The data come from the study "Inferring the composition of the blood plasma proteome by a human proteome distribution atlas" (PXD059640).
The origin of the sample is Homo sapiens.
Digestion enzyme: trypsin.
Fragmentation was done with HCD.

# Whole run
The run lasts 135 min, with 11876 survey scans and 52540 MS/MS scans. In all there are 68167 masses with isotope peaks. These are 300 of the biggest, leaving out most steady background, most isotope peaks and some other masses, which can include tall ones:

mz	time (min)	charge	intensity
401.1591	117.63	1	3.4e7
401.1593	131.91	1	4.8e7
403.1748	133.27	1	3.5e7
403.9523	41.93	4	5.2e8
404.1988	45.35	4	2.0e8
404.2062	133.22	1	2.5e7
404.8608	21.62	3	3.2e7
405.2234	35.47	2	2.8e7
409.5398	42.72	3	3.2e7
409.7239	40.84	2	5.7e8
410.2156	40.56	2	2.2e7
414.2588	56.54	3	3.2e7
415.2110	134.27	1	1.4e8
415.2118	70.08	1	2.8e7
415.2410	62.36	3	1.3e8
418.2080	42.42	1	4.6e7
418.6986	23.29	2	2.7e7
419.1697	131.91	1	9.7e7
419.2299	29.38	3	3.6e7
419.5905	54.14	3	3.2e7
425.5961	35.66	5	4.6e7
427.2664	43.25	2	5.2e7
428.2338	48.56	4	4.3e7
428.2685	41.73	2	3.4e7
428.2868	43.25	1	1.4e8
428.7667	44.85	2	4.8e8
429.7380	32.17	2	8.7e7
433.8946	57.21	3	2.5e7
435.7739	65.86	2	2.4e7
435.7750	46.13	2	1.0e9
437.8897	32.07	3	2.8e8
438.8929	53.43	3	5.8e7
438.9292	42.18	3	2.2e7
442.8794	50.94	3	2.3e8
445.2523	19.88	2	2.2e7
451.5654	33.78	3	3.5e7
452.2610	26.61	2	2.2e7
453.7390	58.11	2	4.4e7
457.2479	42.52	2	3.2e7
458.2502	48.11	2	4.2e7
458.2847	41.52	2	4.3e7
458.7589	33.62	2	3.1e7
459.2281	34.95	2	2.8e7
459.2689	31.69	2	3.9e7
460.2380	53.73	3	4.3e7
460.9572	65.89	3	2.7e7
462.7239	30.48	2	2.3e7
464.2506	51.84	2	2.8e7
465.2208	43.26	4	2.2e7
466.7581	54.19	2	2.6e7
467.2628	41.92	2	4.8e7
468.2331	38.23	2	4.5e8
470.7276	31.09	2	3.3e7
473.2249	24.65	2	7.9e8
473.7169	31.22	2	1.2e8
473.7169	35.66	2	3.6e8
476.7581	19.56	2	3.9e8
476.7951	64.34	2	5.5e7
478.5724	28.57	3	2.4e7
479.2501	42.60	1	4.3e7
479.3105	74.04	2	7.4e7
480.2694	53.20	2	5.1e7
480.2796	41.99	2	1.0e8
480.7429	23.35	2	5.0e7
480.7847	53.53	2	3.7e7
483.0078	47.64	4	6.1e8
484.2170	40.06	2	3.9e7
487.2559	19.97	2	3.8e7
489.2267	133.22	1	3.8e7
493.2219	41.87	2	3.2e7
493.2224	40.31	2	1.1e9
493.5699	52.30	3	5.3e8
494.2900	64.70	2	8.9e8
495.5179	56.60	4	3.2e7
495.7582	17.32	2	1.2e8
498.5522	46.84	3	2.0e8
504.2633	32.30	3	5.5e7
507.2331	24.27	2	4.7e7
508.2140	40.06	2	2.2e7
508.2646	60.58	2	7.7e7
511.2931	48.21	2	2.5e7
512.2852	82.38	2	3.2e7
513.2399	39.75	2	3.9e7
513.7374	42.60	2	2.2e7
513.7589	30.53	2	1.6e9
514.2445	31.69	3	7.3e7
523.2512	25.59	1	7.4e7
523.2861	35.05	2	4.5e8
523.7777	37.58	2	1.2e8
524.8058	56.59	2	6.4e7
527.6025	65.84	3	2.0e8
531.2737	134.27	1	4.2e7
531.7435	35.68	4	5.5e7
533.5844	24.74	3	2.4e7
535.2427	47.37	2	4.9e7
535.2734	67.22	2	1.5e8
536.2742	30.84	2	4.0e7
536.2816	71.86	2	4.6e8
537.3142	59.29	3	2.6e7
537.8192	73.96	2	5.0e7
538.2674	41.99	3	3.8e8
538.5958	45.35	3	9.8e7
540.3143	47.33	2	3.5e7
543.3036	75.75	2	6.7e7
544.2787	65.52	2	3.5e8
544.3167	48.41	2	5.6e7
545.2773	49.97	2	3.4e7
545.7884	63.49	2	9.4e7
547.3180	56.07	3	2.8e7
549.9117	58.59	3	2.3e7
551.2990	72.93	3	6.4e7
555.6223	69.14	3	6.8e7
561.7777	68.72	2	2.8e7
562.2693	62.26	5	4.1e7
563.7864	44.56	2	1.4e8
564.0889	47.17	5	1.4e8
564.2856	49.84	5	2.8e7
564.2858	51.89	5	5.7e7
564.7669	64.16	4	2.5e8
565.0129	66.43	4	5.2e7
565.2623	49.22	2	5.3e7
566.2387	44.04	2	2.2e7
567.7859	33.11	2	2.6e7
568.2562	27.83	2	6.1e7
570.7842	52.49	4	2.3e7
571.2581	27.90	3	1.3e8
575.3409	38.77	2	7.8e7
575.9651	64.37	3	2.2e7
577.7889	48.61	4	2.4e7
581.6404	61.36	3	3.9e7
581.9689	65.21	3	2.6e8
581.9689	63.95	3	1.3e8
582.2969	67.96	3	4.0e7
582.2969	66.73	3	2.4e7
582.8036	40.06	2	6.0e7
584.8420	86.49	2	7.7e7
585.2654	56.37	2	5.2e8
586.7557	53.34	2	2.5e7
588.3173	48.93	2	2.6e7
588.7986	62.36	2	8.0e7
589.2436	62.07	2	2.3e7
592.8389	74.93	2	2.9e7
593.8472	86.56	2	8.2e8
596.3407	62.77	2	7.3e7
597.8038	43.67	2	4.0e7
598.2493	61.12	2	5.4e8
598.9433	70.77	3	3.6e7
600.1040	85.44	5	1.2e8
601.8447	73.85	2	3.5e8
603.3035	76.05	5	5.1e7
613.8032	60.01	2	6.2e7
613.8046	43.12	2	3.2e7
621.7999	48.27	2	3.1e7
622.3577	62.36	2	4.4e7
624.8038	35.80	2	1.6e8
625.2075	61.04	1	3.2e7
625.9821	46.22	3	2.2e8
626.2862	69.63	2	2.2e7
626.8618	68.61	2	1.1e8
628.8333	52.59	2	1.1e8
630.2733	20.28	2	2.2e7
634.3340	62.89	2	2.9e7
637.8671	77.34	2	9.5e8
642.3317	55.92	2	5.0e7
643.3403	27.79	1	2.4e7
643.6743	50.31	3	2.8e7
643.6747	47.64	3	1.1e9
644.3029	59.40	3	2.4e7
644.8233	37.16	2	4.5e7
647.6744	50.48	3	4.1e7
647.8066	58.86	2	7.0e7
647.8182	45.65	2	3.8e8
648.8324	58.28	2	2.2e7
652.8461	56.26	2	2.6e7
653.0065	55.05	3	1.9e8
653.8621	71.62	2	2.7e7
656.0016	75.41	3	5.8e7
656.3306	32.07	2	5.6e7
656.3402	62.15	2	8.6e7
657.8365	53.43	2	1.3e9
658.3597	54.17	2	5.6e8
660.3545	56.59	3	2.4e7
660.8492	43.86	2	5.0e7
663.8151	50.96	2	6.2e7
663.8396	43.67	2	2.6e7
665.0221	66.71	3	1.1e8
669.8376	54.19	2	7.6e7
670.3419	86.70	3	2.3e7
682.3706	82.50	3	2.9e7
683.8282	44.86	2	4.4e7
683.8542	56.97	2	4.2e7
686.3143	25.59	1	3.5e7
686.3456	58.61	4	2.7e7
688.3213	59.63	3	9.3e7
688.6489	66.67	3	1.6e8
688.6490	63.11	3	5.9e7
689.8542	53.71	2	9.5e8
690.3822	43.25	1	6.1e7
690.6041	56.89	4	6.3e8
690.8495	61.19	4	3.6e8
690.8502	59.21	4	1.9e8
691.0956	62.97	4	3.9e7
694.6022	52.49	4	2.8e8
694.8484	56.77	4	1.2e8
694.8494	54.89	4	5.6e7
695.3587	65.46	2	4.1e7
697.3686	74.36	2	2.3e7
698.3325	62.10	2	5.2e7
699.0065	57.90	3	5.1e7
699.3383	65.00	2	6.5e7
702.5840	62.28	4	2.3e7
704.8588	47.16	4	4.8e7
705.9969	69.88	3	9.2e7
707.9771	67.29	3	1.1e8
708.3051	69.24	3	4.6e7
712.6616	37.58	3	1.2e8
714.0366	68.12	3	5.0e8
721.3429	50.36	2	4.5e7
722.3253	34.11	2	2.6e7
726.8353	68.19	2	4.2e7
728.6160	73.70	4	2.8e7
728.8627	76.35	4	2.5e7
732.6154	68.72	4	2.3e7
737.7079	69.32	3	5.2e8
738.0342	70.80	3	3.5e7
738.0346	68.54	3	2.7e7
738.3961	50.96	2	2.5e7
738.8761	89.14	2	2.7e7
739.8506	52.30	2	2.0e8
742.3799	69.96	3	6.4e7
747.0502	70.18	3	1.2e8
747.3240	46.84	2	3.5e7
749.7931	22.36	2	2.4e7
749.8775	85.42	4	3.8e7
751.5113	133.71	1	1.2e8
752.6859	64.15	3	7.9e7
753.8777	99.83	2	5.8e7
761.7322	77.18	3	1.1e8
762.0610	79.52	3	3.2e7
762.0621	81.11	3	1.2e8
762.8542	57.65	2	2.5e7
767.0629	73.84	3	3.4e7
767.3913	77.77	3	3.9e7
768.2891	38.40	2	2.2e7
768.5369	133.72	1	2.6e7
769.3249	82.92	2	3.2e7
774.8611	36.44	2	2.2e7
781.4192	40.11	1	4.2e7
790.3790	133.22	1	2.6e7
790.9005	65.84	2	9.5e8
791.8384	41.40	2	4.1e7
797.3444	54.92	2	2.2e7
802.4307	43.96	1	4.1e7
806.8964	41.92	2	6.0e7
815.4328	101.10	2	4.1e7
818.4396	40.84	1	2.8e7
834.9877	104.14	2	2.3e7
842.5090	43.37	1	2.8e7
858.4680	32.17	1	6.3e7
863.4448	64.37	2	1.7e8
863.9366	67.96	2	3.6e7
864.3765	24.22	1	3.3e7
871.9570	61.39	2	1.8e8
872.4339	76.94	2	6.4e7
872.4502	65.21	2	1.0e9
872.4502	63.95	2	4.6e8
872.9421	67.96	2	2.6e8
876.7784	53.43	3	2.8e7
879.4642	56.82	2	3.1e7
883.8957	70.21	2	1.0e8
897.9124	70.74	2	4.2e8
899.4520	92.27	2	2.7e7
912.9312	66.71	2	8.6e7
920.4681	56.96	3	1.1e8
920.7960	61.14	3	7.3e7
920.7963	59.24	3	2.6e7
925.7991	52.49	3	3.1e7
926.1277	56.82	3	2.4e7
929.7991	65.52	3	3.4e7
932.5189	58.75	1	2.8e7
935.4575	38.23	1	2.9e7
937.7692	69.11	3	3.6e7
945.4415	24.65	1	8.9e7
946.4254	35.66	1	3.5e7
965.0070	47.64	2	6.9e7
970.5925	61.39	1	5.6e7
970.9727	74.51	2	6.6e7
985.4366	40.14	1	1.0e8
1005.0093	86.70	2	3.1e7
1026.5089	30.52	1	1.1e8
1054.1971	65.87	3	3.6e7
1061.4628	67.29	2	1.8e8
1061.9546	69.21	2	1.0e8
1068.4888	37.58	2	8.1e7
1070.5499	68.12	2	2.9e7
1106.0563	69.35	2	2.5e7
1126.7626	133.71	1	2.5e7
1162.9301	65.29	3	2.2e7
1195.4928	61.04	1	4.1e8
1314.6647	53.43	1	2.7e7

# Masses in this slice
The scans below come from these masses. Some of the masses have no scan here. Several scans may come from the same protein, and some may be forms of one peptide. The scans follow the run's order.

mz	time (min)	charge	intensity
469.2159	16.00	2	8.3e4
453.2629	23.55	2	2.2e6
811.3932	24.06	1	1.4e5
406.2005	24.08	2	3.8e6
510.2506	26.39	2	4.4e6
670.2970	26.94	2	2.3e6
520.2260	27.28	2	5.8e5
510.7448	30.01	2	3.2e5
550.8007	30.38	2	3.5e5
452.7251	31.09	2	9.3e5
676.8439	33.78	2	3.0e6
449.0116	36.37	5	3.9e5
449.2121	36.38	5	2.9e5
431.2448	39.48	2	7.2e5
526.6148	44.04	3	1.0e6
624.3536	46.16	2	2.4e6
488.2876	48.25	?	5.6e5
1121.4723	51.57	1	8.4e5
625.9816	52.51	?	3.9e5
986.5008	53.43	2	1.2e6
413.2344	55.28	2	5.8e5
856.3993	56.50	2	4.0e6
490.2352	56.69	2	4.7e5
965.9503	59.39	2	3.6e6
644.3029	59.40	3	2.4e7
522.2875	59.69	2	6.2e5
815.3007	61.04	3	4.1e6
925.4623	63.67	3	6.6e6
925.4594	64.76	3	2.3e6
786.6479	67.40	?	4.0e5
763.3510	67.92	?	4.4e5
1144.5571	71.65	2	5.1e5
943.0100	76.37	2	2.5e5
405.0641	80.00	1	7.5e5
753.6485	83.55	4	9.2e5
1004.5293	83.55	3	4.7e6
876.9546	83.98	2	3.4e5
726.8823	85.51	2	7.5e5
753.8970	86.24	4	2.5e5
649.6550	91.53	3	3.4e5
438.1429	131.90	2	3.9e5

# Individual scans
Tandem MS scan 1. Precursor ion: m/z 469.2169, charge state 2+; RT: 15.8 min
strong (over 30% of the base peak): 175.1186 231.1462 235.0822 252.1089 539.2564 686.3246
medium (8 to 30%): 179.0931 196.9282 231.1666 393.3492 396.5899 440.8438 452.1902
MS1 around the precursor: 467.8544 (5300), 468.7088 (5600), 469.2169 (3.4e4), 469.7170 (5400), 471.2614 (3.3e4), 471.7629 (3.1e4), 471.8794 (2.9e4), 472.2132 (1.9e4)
Peptide: NHFGSGYR
Estimated confidence: 80%
Source protein: Ketosamine-3-kinase (FN3KRP, Q9HA64), if the peptide is right
Annotated peaks: 175.12 = y1 | 235.08 = b2-NH3 | 252.11 = b2 | 539.26 = y5 | 686.32 = y6

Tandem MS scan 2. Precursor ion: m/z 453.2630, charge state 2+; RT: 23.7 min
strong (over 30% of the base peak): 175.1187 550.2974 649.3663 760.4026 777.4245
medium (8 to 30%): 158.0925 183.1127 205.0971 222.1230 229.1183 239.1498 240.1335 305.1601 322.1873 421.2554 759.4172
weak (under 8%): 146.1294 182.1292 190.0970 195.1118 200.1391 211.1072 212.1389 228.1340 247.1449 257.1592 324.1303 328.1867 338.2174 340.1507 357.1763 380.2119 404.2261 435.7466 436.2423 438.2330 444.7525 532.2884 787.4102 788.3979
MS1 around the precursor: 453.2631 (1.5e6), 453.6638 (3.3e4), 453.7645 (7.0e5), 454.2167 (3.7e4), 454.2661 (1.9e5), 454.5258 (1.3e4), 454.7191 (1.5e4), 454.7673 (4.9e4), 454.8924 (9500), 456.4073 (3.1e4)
Peptide: KQVEVFR
Estimated confidence: 99%
Source protein: Proteasome activator complex subunit 2 (PSME2, Q9UL46)
Annotated peaks: 158.09 = y1-NH3 | 175.12 = y1 | 200.14 = internal QV-CO | 211.11 = internal VE-H2O | 228.13 = internal QV | 229.12 = internal VE | 239.15 = b2-H2O | 240.13 = b2-NH3 | 247.14 = internal VF | 257.16 = b2 | 305.16 = y2-NH3 | 322.19 = y2 | 328.19 = internal VEV | 338.22 = b3-H2O | 357.18 = internal QVE | 380.21 = y6-H2O^2 | 404.23 = y3-NH3 | 421.26 = y3 | 444.75 = prec-NH3^2 | 532.29 = y4-H2O | 550.30 = y4 | 649.37 = y5 | 759.42 = y6-H2O | 760.40 = y6-NH3 | 777.42 = y6

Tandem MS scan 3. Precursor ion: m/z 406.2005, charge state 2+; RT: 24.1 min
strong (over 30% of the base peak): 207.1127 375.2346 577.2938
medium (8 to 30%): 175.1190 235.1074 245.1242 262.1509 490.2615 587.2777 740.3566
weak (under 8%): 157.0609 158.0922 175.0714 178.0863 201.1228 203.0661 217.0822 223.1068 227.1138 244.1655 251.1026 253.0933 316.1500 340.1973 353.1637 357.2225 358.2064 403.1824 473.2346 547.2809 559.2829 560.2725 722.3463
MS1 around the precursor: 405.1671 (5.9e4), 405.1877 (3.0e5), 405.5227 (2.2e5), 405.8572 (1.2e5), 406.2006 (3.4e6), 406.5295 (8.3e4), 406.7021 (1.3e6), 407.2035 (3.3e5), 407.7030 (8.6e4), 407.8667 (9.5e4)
Peptide: AYSDLSR
Estimated confidence: 99%
Source protein: Serum amyloid P-component (APCS, P02743)
Annotated peaks: 158.09 = y1-NH3 | 175.07 = internal SD-CO | 175.12 = y1 | 201.12 = internal LS | 203.07 = internal SD | 207.11 = a2 | 223.11 = internal YS-CO | 235.11 = b2 | 245.12 = y2-NH3 | 251.10 = internal YS | 262.15 = y2 | 316.15 = internal SDL | 357.22 = y3-H2O | 358.21 = y3-NH3 | 375.23 = y3 | 403.18 = internal SDLS | 473.23 = y4-NH3 | 490.26 = y4 | 559.28 = y5-H2O | 560.27 = y5-NH3 | 577.29 = y5 | 722.35 = y6-H2O | 740.36 = y6

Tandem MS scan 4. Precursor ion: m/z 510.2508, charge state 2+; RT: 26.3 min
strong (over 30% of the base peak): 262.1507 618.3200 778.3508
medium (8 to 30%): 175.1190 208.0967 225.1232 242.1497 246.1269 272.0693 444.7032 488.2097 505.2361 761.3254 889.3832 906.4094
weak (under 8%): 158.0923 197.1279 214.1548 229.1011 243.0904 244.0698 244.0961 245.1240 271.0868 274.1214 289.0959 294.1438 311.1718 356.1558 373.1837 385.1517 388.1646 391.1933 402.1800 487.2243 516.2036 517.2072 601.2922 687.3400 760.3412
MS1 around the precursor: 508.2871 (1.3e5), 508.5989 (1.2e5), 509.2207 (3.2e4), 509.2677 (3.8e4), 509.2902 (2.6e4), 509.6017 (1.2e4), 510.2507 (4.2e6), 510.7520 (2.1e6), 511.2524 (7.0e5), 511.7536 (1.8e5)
Peptide: LQC(+57.02)LNESR
Estimated confidence: 99%
Source protein: PITH domain-containing protein 1 (PITHD1, Q9GZP4)
Annotated peaks: 158.09 = y1-NH3 | 175.12 = y1 | 214.15 = a2 | 225.12 = b2-NH3 | 242.15 = b2 | 245.12 = y2-NH3 | 246.13 = internal C(+57.02)L-CO | 262.15 = y2 | 274.12 = internal C(+57.02)L | 289.10 = internal QC(+57.02) | 373.18 = y3-H2O | 385.15 = b3-NH3 | 388.16 = internal C(+57.02)LN | 391.19 = y3 | 402.18 = b3 | 444.70 = y7-H2O^2 | 487.22 = y4-H2O | 488.21 = y4-NH3 | 505.24 = y4 | 517.21 = internal C(+57.02)LNE | 601.29 = y5-NH3 | 618.32 = y5 | 760.34 = y6-H2O | 761.33 = y6-NH3 | 778.35 = y6 | 889.38 = y7-NH3 | 906.41 = y7

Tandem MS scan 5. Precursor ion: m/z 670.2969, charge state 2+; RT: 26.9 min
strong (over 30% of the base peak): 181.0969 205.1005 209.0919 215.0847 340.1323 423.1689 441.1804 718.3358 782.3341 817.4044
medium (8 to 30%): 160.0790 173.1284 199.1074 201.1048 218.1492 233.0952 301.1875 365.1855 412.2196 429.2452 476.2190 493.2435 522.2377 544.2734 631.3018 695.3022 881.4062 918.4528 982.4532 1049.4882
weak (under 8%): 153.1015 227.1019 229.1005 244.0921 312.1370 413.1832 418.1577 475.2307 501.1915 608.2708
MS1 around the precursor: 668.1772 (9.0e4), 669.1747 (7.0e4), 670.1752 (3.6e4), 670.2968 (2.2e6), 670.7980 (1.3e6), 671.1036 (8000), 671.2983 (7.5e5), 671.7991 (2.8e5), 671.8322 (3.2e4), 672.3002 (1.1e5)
Peptide: EPMTVSSDQM(+15.99)AK
Estimated confidence: 99%
Source protein: Carbonic anhydrase 3 (CA3, P07451)
Annotated peaks: 199.11 = a2 | 209.09 = b2-H2O | 218.15 = y2 | 227.10 = b2 | 301.19 = y3-CH4SO | 340.13 = b3-H2O | 365.19 = y3 | 418.16 = internal SSDQ | 429.25 = y4-CH4SO | 441.18 = b4-H2O | 475.23 = y4-H2O | 476.22 = y4-NH3 | 493.24 = y4 | 544.27 = y5-CH4SO | 608.27 = y5 | 631.30 = y6-CH4SO | 695.30 = y6 | 718.34 = y7-CH4SO | 782.33 = y7 | 817.40 = y8-CH4SO | 881.41 = y8 | 918.45 = y9-CH4SO | 982.45 = y9 | 1049.49 = y10-CH4SO

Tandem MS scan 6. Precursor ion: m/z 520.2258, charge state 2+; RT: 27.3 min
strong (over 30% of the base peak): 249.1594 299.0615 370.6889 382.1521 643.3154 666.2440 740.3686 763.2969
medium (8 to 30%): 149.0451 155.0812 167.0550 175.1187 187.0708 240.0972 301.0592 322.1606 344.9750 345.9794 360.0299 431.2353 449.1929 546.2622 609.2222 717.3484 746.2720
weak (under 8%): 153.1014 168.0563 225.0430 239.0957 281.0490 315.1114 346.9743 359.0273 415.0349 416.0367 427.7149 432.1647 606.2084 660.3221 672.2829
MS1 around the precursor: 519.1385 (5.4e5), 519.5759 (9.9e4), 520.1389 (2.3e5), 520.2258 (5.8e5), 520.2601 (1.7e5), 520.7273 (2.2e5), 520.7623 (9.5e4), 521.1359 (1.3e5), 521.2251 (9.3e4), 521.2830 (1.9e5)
Peptide: YLPGC(+57.02)C(+57.02)NR
Estimated confidence: 99%
Source protein: Blood group Rh(D) polypeptide (RHD, Q02161)
Annotated peaks: 155.08 = internal PG | 175.12 = y1 | 249.16 = a2 | 315.11 = internal PGC(+57.02) | 382.15 = y6^2 | 432.16 = y3-NH3 | 449.19 = y3 | 609.22 = y4 | 666.24 = y5 | 746.27 = y6-NH3 | 763.30 = y6

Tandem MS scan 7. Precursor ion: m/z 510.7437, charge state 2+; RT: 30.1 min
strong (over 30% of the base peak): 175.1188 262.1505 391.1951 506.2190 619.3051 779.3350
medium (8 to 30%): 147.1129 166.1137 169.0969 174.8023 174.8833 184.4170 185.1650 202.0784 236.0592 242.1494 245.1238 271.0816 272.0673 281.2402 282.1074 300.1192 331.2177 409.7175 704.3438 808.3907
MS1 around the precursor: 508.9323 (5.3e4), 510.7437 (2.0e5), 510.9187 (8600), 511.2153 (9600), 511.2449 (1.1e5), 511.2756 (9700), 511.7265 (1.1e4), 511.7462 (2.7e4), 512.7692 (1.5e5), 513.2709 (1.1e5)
Relative to scan 4, this peptide measures about 0.99 Da heavier. Recurring here: scan 4's b2, y1, y2 and y3. Moved by the same mass: scan 4's y4 to 506.22, y5 to 619.31, y6 to 779.34.
Peptide: LQC(+57.02)LN(+0.98)ESR
Estimated confidence: 99%
Source protein: PITH domain-containing protein 1 (PITHD1, Q9GZP4)
Annotated peaks: 175.12 = y1 | 242.15 = b2 | 245.12 = y2-NH3 | 262.15 = y2 | 391.20 = y3 | 506.22 = y4 | 619.31 = y5 | 779.34 = y6

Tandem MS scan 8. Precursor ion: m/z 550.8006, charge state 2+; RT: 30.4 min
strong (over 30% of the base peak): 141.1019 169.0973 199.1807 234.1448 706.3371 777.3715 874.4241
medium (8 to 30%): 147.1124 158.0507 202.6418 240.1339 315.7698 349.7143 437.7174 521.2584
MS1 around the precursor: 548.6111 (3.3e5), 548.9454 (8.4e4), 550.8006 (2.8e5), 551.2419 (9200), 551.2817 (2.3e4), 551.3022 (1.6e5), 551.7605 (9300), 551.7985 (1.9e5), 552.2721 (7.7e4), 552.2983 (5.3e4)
Peptide: LIPAANTGESK
Estimated confidence: 99%
Source protein: 14-3-3 protein epsilon (YWHAE, P62258)
Annotated peaks: 141.10 = internal PA-CO | 147.11 = y1 | 169.10 = internal PA | 199.18 = a2 | 234.14 = y2 | 240.13 = internal PAA | 437.72 = y9^2 | 521.26 = y5 | 706.34 = y7 | 777.37 = y8 | 874.42 = y9

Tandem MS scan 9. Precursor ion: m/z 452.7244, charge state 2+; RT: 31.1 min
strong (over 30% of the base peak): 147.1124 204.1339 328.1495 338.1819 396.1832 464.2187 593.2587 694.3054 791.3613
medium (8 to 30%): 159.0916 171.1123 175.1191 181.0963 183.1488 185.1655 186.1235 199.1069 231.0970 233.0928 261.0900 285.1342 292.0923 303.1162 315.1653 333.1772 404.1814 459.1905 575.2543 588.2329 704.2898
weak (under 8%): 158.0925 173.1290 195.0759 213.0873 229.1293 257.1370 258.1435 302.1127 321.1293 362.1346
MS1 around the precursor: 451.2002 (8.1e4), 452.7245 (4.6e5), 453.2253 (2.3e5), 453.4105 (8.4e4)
Peptide: LPTEMEGK
Estimated confidence: 99%
Source protein: Probable tRNA(His) guanylyltransferase (THG1L, Q9NWX6)
Annotated peaks: 147.11 = y1 | 171.11 = internal PT-CO | 181.10 = internal PT-H2O | 183.15 = a2 | 186.12 = y2-H2O | 199.11 = internal PT | 204.13 = y2 | 213.09 = internal TE-H2O | 231.10 = internal TE | 233.09 = internal EM-CO | 261.09 = internal EM | 315.17 = y3-H2O | 328.15 = internal PTE | 333.18 = y3 | 362.13 = internal TEM | 396.18 = y7^2 | 459.19 = internal PTEM | 464.22 = y4 | 575.25 = y5-H2O | 588.23 = internal PTEME | 593.26 = y5 | 694.31 = y6 | 791.36 = y7

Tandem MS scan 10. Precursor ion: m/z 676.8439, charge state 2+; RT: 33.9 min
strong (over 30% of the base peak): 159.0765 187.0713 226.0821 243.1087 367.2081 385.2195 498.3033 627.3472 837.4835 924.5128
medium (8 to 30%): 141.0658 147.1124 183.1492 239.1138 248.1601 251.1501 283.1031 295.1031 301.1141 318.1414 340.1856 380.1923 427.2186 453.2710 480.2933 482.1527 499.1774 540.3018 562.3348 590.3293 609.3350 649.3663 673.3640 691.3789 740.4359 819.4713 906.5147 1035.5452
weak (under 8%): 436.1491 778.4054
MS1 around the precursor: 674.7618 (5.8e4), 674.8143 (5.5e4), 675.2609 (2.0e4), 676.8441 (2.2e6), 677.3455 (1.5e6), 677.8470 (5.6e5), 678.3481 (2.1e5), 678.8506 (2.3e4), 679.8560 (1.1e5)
Peptide: no reliable match

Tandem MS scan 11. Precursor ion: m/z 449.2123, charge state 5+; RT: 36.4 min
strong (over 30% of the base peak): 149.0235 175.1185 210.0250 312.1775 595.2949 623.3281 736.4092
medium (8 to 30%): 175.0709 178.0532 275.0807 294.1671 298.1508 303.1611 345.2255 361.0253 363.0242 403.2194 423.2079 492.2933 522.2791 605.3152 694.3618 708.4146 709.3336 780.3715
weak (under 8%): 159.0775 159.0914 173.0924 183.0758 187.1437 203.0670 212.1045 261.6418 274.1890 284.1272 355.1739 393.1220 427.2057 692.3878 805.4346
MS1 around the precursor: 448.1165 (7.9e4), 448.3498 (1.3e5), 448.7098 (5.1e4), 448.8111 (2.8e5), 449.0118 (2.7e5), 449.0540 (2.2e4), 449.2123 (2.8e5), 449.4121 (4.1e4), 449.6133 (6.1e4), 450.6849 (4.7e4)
Peptide: RHEVTIC(+57.02)NYEASANPADHR at M+2
Estimated confidence: 99%
Source protein: PITH domain-containing protein 1 (PITHD1, Q9GZP4)
Annotated peaks: 159.08 = internal AS | 175.12 = y1 | 212.10 = b3^2 | 261.64 = b4^2 | 275.08 = internal C(+57.02)N | 294.17 = b2 | 298.15 = y5^2 | 303.16 = b5-H2O^2 | 312.18 = y2 | 355.17 = y6^2 | 423.21 = b3 | 427.21 = y3 | 522.28 = b4 | 595.29 = y5 | 605.32 = b5-H2O | 623.33 = b5 | 708.41 = a6 | 709.33 = y6 | 736.41 = b6 | 780.37 = y7

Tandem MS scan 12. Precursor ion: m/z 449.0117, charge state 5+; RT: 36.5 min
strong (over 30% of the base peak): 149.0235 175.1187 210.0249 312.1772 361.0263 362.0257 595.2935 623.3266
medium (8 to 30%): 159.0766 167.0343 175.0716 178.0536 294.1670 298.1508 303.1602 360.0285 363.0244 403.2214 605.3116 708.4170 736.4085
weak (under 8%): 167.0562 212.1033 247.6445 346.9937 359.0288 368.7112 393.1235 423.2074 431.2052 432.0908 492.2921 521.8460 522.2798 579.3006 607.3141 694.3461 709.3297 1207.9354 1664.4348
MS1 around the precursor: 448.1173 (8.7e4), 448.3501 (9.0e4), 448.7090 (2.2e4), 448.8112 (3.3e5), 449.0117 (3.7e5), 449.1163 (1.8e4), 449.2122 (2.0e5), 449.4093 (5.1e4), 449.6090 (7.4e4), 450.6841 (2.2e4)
Peptide: RHEVTIC(+57.02)NYEASANPADHR at M+1
Estimated confidence: 99%
Source protein: PITH domain-containing protein 1 (PITHD1, Q9GZP4)
Annotated peaks: 159.08 = internal AS | 175.12 = y1 | 212.10 = internal NP | 294.17 = b2 | 298.15 = y5^2 | 303.16 = b5-H2O^2 | 312.18 = y2 | 368.71 = b6^2 | 423.21 = b3 | 522.28 = b4 | 595.29 = y5 | 605.31 = b5-H2O | 623.33 = b5 | 708.42 = a6 | 709.33 = y6 | 736.41 = b6

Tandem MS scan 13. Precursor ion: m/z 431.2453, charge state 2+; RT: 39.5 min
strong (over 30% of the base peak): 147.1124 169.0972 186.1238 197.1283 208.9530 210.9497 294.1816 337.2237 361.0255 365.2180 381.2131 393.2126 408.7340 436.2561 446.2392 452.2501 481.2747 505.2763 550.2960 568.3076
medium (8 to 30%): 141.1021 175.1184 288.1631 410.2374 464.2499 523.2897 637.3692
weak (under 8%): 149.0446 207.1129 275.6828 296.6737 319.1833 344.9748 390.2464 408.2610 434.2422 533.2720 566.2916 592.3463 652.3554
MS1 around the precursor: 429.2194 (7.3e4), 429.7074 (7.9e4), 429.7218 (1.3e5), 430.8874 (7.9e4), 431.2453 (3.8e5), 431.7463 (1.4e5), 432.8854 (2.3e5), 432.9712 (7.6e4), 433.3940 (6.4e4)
Peptide: GIPAAASFK
Estimated confidence: 98%
Source protein: Bifunctional purine biosynthesis protein ATIC (ATIC, P31939)
Annotated peaks: 147.11 = y1 | 294.18 = y2 | 381.21 = y3 | 410.24 = b5 | 434.24 = y4-H2O | 452.25 = y4 | 481.27 = b6 | 505.28 = y5-H2O | 523.29 = y5 | 550.30 = b7-H2O | 568.31 = b7

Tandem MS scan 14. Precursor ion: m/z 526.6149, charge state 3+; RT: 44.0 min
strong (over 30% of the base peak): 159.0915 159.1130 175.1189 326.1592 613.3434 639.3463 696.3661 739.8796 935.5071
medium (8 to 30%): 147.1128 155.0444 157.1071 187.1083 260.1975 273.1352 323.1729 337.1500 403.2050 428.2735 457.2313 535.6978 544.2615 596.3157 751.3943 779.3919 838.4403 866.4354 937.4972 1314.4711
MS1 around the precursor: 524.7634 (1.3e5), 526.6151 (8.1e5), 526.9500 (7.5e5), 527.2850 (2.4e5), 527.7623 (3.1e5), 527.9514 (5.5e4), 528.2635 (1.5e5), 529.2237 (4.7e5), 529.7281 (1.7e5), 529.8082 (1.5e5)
Peptide: VSNWRPPQPINNR
Estimated confidence: 99%
Source protein: Carbonic anhydrase 3 (CA3, P07451)
Annotated peaks: 157.11 = y1-H2O | 159.09 = Imm-W | 159.11 = a2 | 175.12 = y1 | 187.11 = b2 | 323.17 = internal PPQ | 403.21 = y3 | 457.23 = internal NWR | 544.26 = internal SNWR | 596.32 = y5-NH3 | 613.34 = y5 | 639.35 = y10^2 | 696.37 = y11^2 | 739.88 = y12^2 | 838.44 = y7 | 935.51 = y8

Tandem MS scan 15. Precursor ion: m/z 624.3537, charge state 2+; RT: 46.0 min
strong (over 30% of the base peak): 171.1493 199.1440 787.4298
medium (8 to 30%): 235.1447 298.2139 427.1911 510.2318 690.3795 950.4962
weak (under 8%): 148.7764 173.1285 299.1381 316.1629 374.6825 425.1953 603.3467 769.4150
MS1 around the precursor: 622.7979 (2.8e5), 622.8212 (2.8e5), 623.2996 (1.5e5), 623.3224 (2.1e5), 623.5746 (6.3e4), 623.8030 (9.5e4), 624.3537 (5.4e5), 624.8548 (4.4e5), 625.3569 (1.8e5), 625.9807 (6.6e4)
Peptide: VVVYPSNQTLK
Estimated confidence: 99%
Source protein: Probable tRNA(His) guanylyltransferase (THG1L, Q9NWX6)
Annotated peaks: 171.15 = a2 | 199.14 = b2 | 298.21 = b3 | 299.14 = internal PSN | 427.19 = internal PSNQ | 603.35 = y5 | 690.38 = y6 | 769.42 = y7-H2O | 787.43 = y7 | 950.50 = y8

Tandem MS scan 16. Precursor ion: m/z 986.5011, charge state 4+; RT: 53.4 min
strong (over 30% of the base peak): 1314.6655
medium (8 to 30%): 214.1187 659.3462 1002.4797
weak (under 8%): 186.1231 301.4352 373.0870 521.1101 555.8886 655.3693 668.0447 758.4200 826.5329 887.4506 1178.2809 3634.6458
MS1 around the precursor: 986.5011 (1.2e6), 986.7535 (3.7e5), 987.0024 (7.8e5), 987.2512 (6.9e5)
Peptide: HPSNSIIIEQPSALTHSM(+15.99)DLKQPSELEPLLPSSDSK at M+1
Estimated confidence: 55%
Could also be: DLEDESTPIVKLGDASIAAPFTSKLSSIQC(+57.02)IC(+57.02)HVIK - 5%
Source protein: Coiled-coil domain-containing protein 33 (CCDC33, Q8N5R6), if the peptide is right
Annotated peaks (first sequence): 1314.67 = y12

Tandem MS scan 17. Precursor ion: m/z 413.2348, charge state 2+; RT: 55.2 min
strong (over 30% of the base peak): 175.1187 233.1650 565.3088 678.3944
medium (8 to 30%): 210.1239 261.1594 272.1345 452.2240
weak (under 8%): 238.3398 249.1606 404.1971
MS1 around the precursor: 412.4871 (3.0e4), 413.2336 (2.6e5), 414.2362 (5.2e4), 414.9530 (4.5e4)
Peptide: FIVGYAR
Estimated confidence: 95%
Source protein: Glucose-6-phosphate 1-dehydrogenase (G6PD, P11413)
Annotated peaks: 175.12 = y1 | 233.17 = a2 | 261.16 = b2 | 565.31 = y5 | 678.39 = y6

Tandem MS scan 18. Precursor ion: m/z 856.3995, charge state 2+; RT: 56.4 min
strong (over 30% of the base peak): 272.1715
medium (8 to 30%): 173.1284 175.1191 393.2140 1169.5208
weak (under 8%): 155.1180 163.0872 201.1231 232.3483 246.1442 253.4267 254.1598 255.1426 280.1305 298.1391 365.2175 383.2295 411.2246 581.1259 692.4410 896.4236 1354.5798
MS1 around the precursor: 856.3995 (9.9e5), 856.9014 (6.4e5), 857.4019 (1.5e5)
Peptide: AREWDDWKDTHPR
Estimated confidence: 90%
Source protein: Immunoglobulin-binding protein 1 (IGBP1, P78318) (or a close relative)
Annotated peaks: 175.12 = y1 | 254.16 = y2-H2O | 255.14 = y2-NH3 | 272.17 = y2 | 1169.52 = y9

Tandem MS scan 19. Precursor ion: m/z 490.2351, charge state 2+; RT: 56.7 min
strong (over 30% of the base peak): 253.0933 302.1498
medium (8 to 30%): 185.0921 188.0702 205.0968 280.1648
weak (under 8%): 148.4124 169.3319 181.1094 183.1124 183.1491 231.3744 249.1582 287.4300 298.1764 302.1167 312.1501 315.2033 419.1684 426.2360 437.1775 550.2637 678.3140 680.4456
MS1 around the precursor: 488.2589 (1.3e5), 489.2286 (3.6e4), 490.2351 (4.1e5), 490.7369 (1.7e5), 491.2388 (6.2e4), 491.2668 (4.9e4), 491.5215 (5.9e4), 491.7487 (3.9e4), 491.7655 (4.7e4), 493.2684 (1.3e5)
Peptide: HDPSLQPW
Estimated confidence: 99%
Source protein: Carbonic anhydrase 3 (CA3, P07451)
Annotated peaks: 185.09 = internal PS | 205.10 = y1 | 253.09 = b2 | 280.16 = internal PSL-H2O | 298.18 = internal PSL | 302.15 = y2 | 419.17 = b4-H2O | 426.24 = internal PSLQ | 437.18 = b4 | 550.26 = b5 | 678.31 = b6

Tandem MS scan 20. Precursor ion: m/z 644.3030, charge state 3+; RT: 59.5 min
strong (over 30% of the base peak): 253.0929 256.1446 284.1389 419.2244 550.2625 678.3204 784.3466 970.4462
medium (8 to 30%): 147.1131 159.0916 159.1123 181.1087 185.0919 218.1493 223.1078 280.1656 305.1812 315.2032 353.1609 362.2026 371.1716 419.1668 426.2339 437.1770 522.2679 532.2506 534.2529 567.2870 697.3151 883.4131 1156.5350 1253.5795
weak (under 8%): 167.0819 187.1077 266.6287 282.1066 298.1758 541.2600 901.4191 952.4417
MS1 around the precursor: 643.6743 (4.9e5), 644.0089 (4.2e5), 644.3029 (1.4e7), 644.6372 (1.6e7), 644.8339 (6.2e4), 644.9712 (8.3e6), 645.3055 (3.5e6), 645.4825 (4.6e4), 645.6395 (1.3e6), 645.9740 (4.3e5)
Compared with scan 19, this peptide measures about 951.43 Da heavier. The peaks in common include that scan's b2, b4, b5 and b6. Shifted by that mass: scan 19's y1 to 1156.54 (y11 here), y2 to 1253.58 (y12 here).
Peptide: HDPSLQPWSVSYDGGSAK
Estimated confidence: 99%
Source protein: Carbonic anhydrase 3 (CA3, P07451)
Annotated peaks: 147.11 = y1 | 159.09 = Imm-W | 159.11 = internal SV-CO | 167.08 = internal PS-H2O | 185.09 = internal PS | 187.11 = internal SV | 218.15 = y2 | 253.09 = b2 | 256.14 = internal PW-CO | 266.63 = b5-H2O^2 | 280.17 = internal PSL-H2O | 284.14 = internal PW | 298.18 = internal PSL | 305.18 = y3 | 353.16 = internal PWS-H2O | 362.20 = y4 | 371.17 = internal PWS | 419.17 = b4-H2O | 419.22 = y5 | 426.23 = internal PSLQ | 437.18 = b4 | 522.27 = a5 | 532.25 = b5-H2O | 534.25 = y6 | 550.26 = b5 | 678.32 = b6 | 697.32 = y7 | 784.35 = y8 | 883.41 = y9 | 952.44 = y10-H2O | 970.45 = y10 | 1156.54 = y11 | 1253.58 = y12

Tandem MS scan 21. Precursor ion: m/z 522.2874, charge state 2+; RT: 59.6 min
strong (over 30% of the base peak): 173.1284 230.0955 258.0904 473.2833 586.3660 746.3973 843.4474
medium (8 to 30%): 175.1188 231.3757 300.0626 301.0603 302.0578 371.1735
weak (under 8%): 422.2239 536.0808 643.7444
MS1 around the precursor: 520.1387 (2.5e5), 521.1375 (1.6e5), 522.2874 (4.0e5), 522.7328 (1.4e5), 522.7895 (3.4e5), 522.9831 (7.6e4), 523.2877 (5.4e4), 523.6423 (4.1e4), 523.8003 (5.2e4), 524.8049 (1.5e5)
Peptide: SLPC(+57.02)ILNAR
Estimated confidence: 99%
Source protein: L-lactate dehydrogenase B chain (LDHB, P07195)
Annotated peaks: 173.13 = a2 | 175.12 = y1 | 230.10 = internal PC(+57.02)-CO | 258.09 = internal PC(+57.02) | 371.17 = internal LPC(+57.02) | 422.22 = y7^2 | 473.28 = y4 | 586.37 = y5 | 746.40 = y6 | 843.45 = y7

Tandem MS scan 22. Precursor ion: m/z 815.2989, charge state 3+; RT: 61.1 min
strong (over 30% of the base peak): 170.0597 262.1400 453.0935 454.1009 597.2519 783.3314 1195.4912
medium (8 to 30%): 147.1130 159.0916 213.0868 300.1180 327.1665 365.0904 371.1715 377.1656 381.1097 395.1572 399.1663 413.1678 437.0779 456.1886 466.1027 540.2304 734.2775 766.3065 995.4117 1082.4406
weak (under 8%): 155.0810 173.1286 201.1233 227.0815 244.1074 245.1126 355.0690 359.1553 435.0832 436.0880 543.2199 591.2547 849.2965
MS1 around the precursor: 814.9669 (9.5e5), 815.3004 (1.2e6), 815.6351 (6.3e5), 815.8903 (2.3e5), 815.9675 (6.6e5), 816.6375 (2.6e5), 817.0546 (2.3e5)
Peptide: unassigned

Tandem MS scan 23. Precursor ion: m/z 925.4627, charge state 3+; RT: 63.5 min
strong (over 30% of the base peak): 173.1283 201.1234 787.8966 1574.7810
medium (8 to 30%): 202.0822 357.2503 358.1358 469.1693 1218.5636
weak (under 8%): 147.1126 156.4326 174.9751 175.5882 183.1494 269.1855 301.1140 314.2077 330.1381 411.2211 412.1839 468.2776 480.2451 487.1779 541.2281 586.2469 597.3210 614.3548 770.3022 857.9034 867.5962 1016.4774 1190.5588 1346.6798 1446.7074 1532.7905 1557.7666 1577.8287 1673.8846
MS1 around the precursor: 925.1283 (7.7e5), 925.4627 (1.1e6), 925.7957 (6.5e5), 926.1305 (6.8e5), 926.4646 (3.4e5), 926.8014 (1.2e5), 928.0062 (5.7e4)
Peptide: no peptide assigned

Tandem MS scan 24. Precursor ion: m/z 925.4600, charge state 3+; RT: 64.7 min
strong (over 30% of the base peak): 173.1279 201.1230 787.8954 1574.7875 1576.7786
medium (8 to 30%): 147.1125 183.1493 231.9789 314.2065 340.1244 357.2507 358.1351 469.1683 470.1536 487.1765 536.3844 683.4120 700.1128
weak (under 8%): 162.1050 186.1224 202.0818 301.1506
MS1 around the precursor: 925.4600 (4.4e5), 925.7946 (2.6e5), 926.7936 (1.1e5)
Peptide: LSLSFALADGSHKNM(+15.99)QRDQSEPLGR at M+1
Estimated confidence: 25%
Source protein: 2',5'-phosphodiesterase 12 (PDE12, Q6L8Q7), if the peptide is right
Annotated peaks: 173.13 = a2 | 201.12 = b2 | 314.21 = b3 | 787.90 = y13^2 | 1574.79 = y13

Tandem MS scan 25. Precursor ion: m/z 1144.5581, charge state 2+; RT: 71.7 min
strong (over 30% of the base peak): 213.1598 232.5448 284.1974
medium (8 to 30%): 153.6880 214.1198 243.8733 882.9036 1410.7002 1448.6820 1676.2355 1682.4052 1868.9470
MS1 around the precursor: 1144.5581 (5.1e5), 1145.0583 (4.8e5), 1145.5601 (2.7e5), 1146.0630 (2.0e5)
Peptide: VIAINVDDPDAANYNDINDVK
Estimated confidence: 60%
Source protein: Inorganic pyrophosphatase (PPA1, Q15181), if the peptide is right
Annotated peaks: 213.16 = b2 | 214.12 = internal NV | 284.20 = b3 | 1448.68 = y13

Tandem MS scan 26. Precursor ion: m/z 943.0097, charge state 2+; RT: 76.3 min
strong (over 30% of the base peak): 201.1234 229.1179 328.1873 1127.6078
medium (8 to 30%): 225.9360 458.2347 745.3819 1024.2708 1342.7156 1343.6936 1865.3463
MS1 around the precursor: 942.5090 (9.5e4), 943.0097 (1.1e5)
Peptide: IDVPFKGRPQ(+0.98)ATVNWR
Estimated confidence: 25%
Could also be: IDVPFKGRPQATVN(+0.98)WR - 5%; IDVPFKGRPQATVNWR at M+1 - 5%
Source protein: Titin (TTN, Q8WZ42), if the peptide is right
Annotated peaks (first sequence): 201.12 = a2 | 229.12 = b2 | 328.19 = b3

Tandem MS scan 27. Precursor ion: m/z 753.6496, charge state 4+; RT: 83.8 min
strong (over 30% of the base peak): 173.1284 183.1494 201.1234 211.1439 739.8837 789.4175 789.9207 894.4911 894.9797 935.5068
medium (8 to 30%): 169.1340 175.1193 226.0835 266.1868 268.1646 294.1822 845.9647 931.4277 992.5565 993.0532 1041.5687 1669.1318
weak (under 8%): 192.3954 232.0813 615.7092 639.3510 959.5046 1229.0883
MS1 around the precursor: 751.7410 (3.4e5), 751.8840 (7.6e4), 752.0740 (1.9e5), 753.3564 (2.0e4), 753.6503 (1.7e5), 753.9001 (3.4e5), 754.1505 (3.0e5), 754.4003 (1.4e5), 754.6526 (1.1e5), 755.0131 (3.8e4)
Compared with scan 14, the neutral mass is about 1433.75 Da heavier. Shared peaks include that scan's y1, y8, y10^2 and y12^2.
Peptide: SLLSSAENEPPVPLVSNWRPPQPINNR
Estimated confidence: 90%
Source protein: Carbonic anhydrase 3 (CA3, P07451)
Annotated peaks: 173.13 = a2 | 175.12 = y1 | 183.15 = internal PL-CO | 201.12 = b2 | 211.14 = internal PL | 294.18 = internal PPV | 639.35 = y10^2 | 739.88 = y12^2 | 789.42 = y13^2 | 789.92 = y13^2 13C | 845.96 = y14^2 | 894.49 = y15^2 | 931.43 = b9 | 935.51 = y8 | 992.56 = y17^2 | 993.05 = y17^2 13C

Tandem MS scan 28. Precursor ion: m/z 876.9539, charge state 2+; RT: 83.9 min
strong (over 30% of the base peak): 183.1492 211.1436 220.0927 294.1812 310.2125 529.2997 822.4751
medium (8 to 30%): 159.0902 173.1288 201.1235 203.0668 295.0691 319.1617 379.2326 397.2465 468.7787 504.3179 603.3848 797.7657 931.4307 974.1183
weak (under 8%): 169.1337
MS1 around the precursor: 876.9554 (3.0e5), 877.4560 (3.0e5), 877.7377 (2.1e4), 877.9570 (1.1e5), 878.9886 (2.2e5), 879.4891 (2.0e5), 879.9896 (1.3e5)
Peptide: SLLSSAENEPPVPLVSN
Estimated confidence: 90%
Source protein: Carbonic anhydrase 3 (CA3, P07451)
Annotated peaks: 173.13 = a2 | 201.12 = b2 | 203.07 = y2-NH3 | 220.09 = y2 | 294.18 = internal PPV | 310.21 = internal VPL | 319.16 = y3 | 397.25 = internal PLVS | 504.32 = internal PPVPL | 529.30 = y5 | 603.38 = internal PPVPLV | 822.48 = y8 | 931.43 = b9

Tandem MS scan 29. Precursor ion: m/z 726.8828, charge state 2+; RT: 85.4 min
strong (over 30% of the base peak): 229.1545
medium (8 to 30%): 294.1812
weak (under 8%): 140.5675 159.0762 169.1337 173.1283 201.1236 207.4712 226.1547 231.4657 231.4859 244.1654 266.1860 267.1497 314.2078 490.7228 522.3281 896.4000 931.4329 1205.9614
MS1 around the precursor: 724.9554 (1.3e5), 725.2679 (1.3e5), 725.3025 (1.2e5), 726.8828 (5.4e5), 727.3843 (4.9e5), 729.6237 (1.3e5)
Relative to scan 28, this peptide measures about 300.14 Da lighter. Recurring here: scan 28's b2 and b9. Moved by the same mass: scan 28's y5 to 229.15 (y2 here), y8 to 522.33 (y5 here).
Peptide: SLLSSAENEPPVPL
Estimated confidence: 80%
Source protein: Carbonic anhydrase 3 (CA3, P07451), if the peptide is right
Annotated peaks: 159.08 = internal SA | 173.13 = a2 | 201.12 = b2 | 229.15 = y2 | 294.18 = internal PPV | 314.21 = b3 | 522.33 = y5 | 931.43 = b9

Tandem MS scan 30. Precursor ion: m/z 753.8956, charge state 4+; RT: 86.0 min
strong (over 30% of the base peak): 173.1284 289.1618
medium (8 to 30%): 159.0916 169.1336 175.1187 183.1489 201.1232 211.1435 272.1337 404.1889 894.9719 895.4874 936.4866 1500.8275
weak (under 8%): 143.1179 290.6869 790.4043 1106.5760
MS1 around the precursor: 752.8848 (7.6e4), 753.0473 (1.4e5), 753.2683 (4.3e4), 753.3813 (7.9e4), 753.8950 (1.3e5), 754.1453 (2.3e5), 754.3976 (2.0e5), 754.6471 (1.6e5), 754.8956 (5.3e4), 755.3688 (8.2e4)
Compared with scan 27, the neutral mass is about 0.98 Da heavier. Shared peaks include scan 27's b2 and y1. Shifted by that mass, divided by the ion's charge: scan 27's y8 to 936.49, y15^2 to 894.97.
Peptide: SLLSSAENEPPVPLVSNWRPPQPIN(+0.98)NR
Estimated confidence: 60%
Source protein: Carbonic anhydrase 3 (CA3, P07451), if the peptide is right
Annotated peaks: 159.09 = Imm-W | 173.13 = a2 | 175.12 = y1 | 183.15 = internal PL-CO | 201.12 = b2 | 211.14 = internal PL | 272.13 = y2-NH3 | 289.16 = y2 | 404.19 = y3 | 894.97 = y15^2 | 936.49 = y8

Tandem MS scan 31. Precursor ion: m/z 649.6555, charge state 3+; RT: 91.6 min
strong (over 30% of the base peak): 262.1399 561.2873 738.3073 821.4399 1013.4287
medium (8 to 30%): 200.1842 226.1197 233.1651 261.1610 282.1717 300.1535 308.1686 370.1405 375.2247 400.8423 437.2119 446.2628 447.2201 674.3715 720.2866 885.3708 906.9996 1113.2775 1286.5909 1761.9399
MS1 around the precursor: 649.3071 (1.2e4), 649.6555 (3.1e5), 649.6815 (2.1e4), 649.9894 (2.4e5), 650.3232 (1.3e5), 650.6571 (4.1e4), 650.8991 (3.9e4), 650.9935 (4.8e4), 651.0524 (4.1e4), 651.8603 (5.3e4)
Peptide: IGHEN(+0.98)GEFQIFLDALDK
Estimated confidence: 95%
Source protein: Carbonic anhydrase 3 (CA3, P07451)
Annotated peaks: 233.17 = internal IF-CO | 261.16 = internal IF | 262.14 = y2 | 300.15 = internal LDA | 308.17 = b3 | 375.22 = y3 | 437.21 = b4 | 446.26 = y4 | 447.22 = internal FLDA | 561.29 = y5 | 674.37 = y6 | 720.29 = b7-H2O | 738.31 = b7 | 821.44 = y7 | 885.37 = b8 | 1013.43 = b9

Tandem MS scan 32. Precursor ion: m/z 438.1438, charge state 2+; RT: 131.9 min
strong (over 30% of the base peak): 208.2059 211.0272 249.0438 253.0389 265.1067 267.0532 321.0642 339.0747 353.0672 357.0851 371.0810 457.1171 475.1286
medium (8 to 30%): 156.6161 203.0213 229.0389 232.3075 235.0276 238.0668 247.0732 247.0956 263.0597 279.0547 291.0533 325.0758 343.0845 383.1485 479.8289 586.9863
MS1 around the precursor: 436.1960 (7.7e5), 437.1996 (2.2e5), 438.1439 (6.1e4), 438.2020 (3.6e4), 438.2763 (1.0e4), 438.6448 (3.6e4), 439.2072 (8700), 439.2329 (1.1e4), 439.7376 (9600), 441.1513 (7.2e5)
Peptide: unassigned

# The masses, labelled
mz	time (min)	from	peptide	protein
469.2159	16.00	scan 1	NHFGSGYR (uncertain)	FN3KRP, if the peptide is right
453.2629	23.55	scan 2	KQVEVFR	PSME2
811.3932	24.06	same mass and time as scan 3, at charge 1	AYSDLSR	APCS
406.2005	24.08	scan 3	AYSDLSR	APCS
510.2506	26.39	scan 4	LQC(+57.02)LNESR	PITHD1
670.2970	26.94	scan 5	EPMTVSSDQM(+15.99)AK	CA3
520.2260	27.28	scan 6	YLPGC(+57.02)C(+57.02)NR	RHD
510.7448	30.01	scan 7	LQC(+57.02)LN(+0.98)ESR	PITHD1
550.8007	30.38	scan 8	LIPAANTGESK	YWHAE
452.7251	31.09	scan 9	LPTEMEGK	THG1L
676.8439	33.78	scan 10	unknown	-
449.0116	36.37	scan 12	RHEVTIC(+57.02)NYEASANPADHR at M+1	PITHD1
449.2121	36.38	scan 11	RHEVTIC(+57.02)NYEASANPADHR at M+2	PITHD1
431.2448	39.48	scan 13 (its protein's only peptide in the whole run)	GIPAAASFK	ATIC (rests on one peptide)
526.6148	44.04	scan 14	VSNWRPPQPINNR	CA3
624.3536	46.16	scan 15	VVVYPSNQTLK	THG1L
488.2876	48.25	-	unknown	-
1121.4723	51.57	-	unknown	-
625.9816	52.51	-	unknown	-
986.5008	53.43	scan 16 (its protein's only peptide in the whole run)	HPSNSIIIEQPSALTHSM(+15.99)DLKQPSELEPLLPSSDSK at M+1 (uncertain)	CCDC33, if the peptide is right (rests on one peptide)
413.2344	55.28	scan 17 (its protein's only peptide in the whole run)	FIVGYAR	G6PD (rests on one peptide)
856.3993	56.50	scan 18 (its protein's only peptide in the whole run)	AREWDDWKDTHPR	IGBP1 (or a close relative) (rests on one peptide)
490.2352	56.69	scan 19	HDPSLQPW	CA3
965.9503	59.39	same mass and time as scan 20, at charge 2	HDPSLQPWSVSYDGGSAK	CA3
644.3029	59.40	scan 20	HDPSLQPWSVSYDGGSAK	CA3
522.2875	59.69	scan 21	SLPC(+57.02)ILNAR	LDHB
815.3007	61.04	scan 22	unknown	-
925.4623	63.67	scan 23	unknown	-
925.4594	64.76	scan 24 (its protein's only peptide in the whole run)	LSLSFALADGSHKNM(+15.99)QRDQSEPLGR at M+1 (only a guess)	PDE12, if the peptide is right (rests on one peptide)
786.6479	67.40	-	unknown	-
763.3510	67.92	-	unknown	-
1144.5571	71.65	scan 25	VIAINVDDPDAANYNDINDVK (uncertain)	PPA1, if the peptide is right
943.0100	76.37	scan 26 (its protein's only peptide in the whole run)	IDVPFKGRPQ(+0.98)ATVNWR (only a guess)	TTN, if the peptide is right (rests on one peptide)
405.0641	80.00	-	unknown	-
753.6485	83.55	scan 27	SLLSSAENEPPVPLVSNWRPPQPINNR	CA3
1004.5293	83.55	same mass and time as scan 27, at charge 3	SLLSSAENEPPVPLVSNWRPPQPINNR	CA3
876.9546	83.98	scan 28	SLLSSAENEPPVPLVSN	CA3
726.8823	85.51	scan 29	SLLSSAENEPPVPL (uncertain)	CA3, if the peptide is right
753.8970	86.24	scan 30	SLLSSAENEPPVPLVSNWRPPQPIN(+0.98)NR (uncertain)	CA3, if the peptide is right
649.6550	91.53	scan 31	IGHEN(+0.98)GEFQIFLDALDK	CA3
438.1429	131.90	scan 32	unknown	-

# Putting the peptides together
- Scans 4, 7, 11 and 12: 2 peptides of PITH domain-containing protein 1 (PITHD1, Q9GZP4). These scans cover residues 40-47 and 181-199 of its 211 residues.
- Scans 5, 14, 19, 20, 27, 28 and 31: 7 peptides of Carbonic anhydrase 3 (CA3, P07451). These scans cover residues 40-57, 149-165, 213-224 and 227-253 of its 260 residues. Scans 29 and 30 may belong here too.
- Scans 9 and 15: 2 peptides of Probable tRNA(His) guanylyltransferase (THG1L, Q9NWX6). These scans cover residues 160-170 and 256-263 of its 298 residues.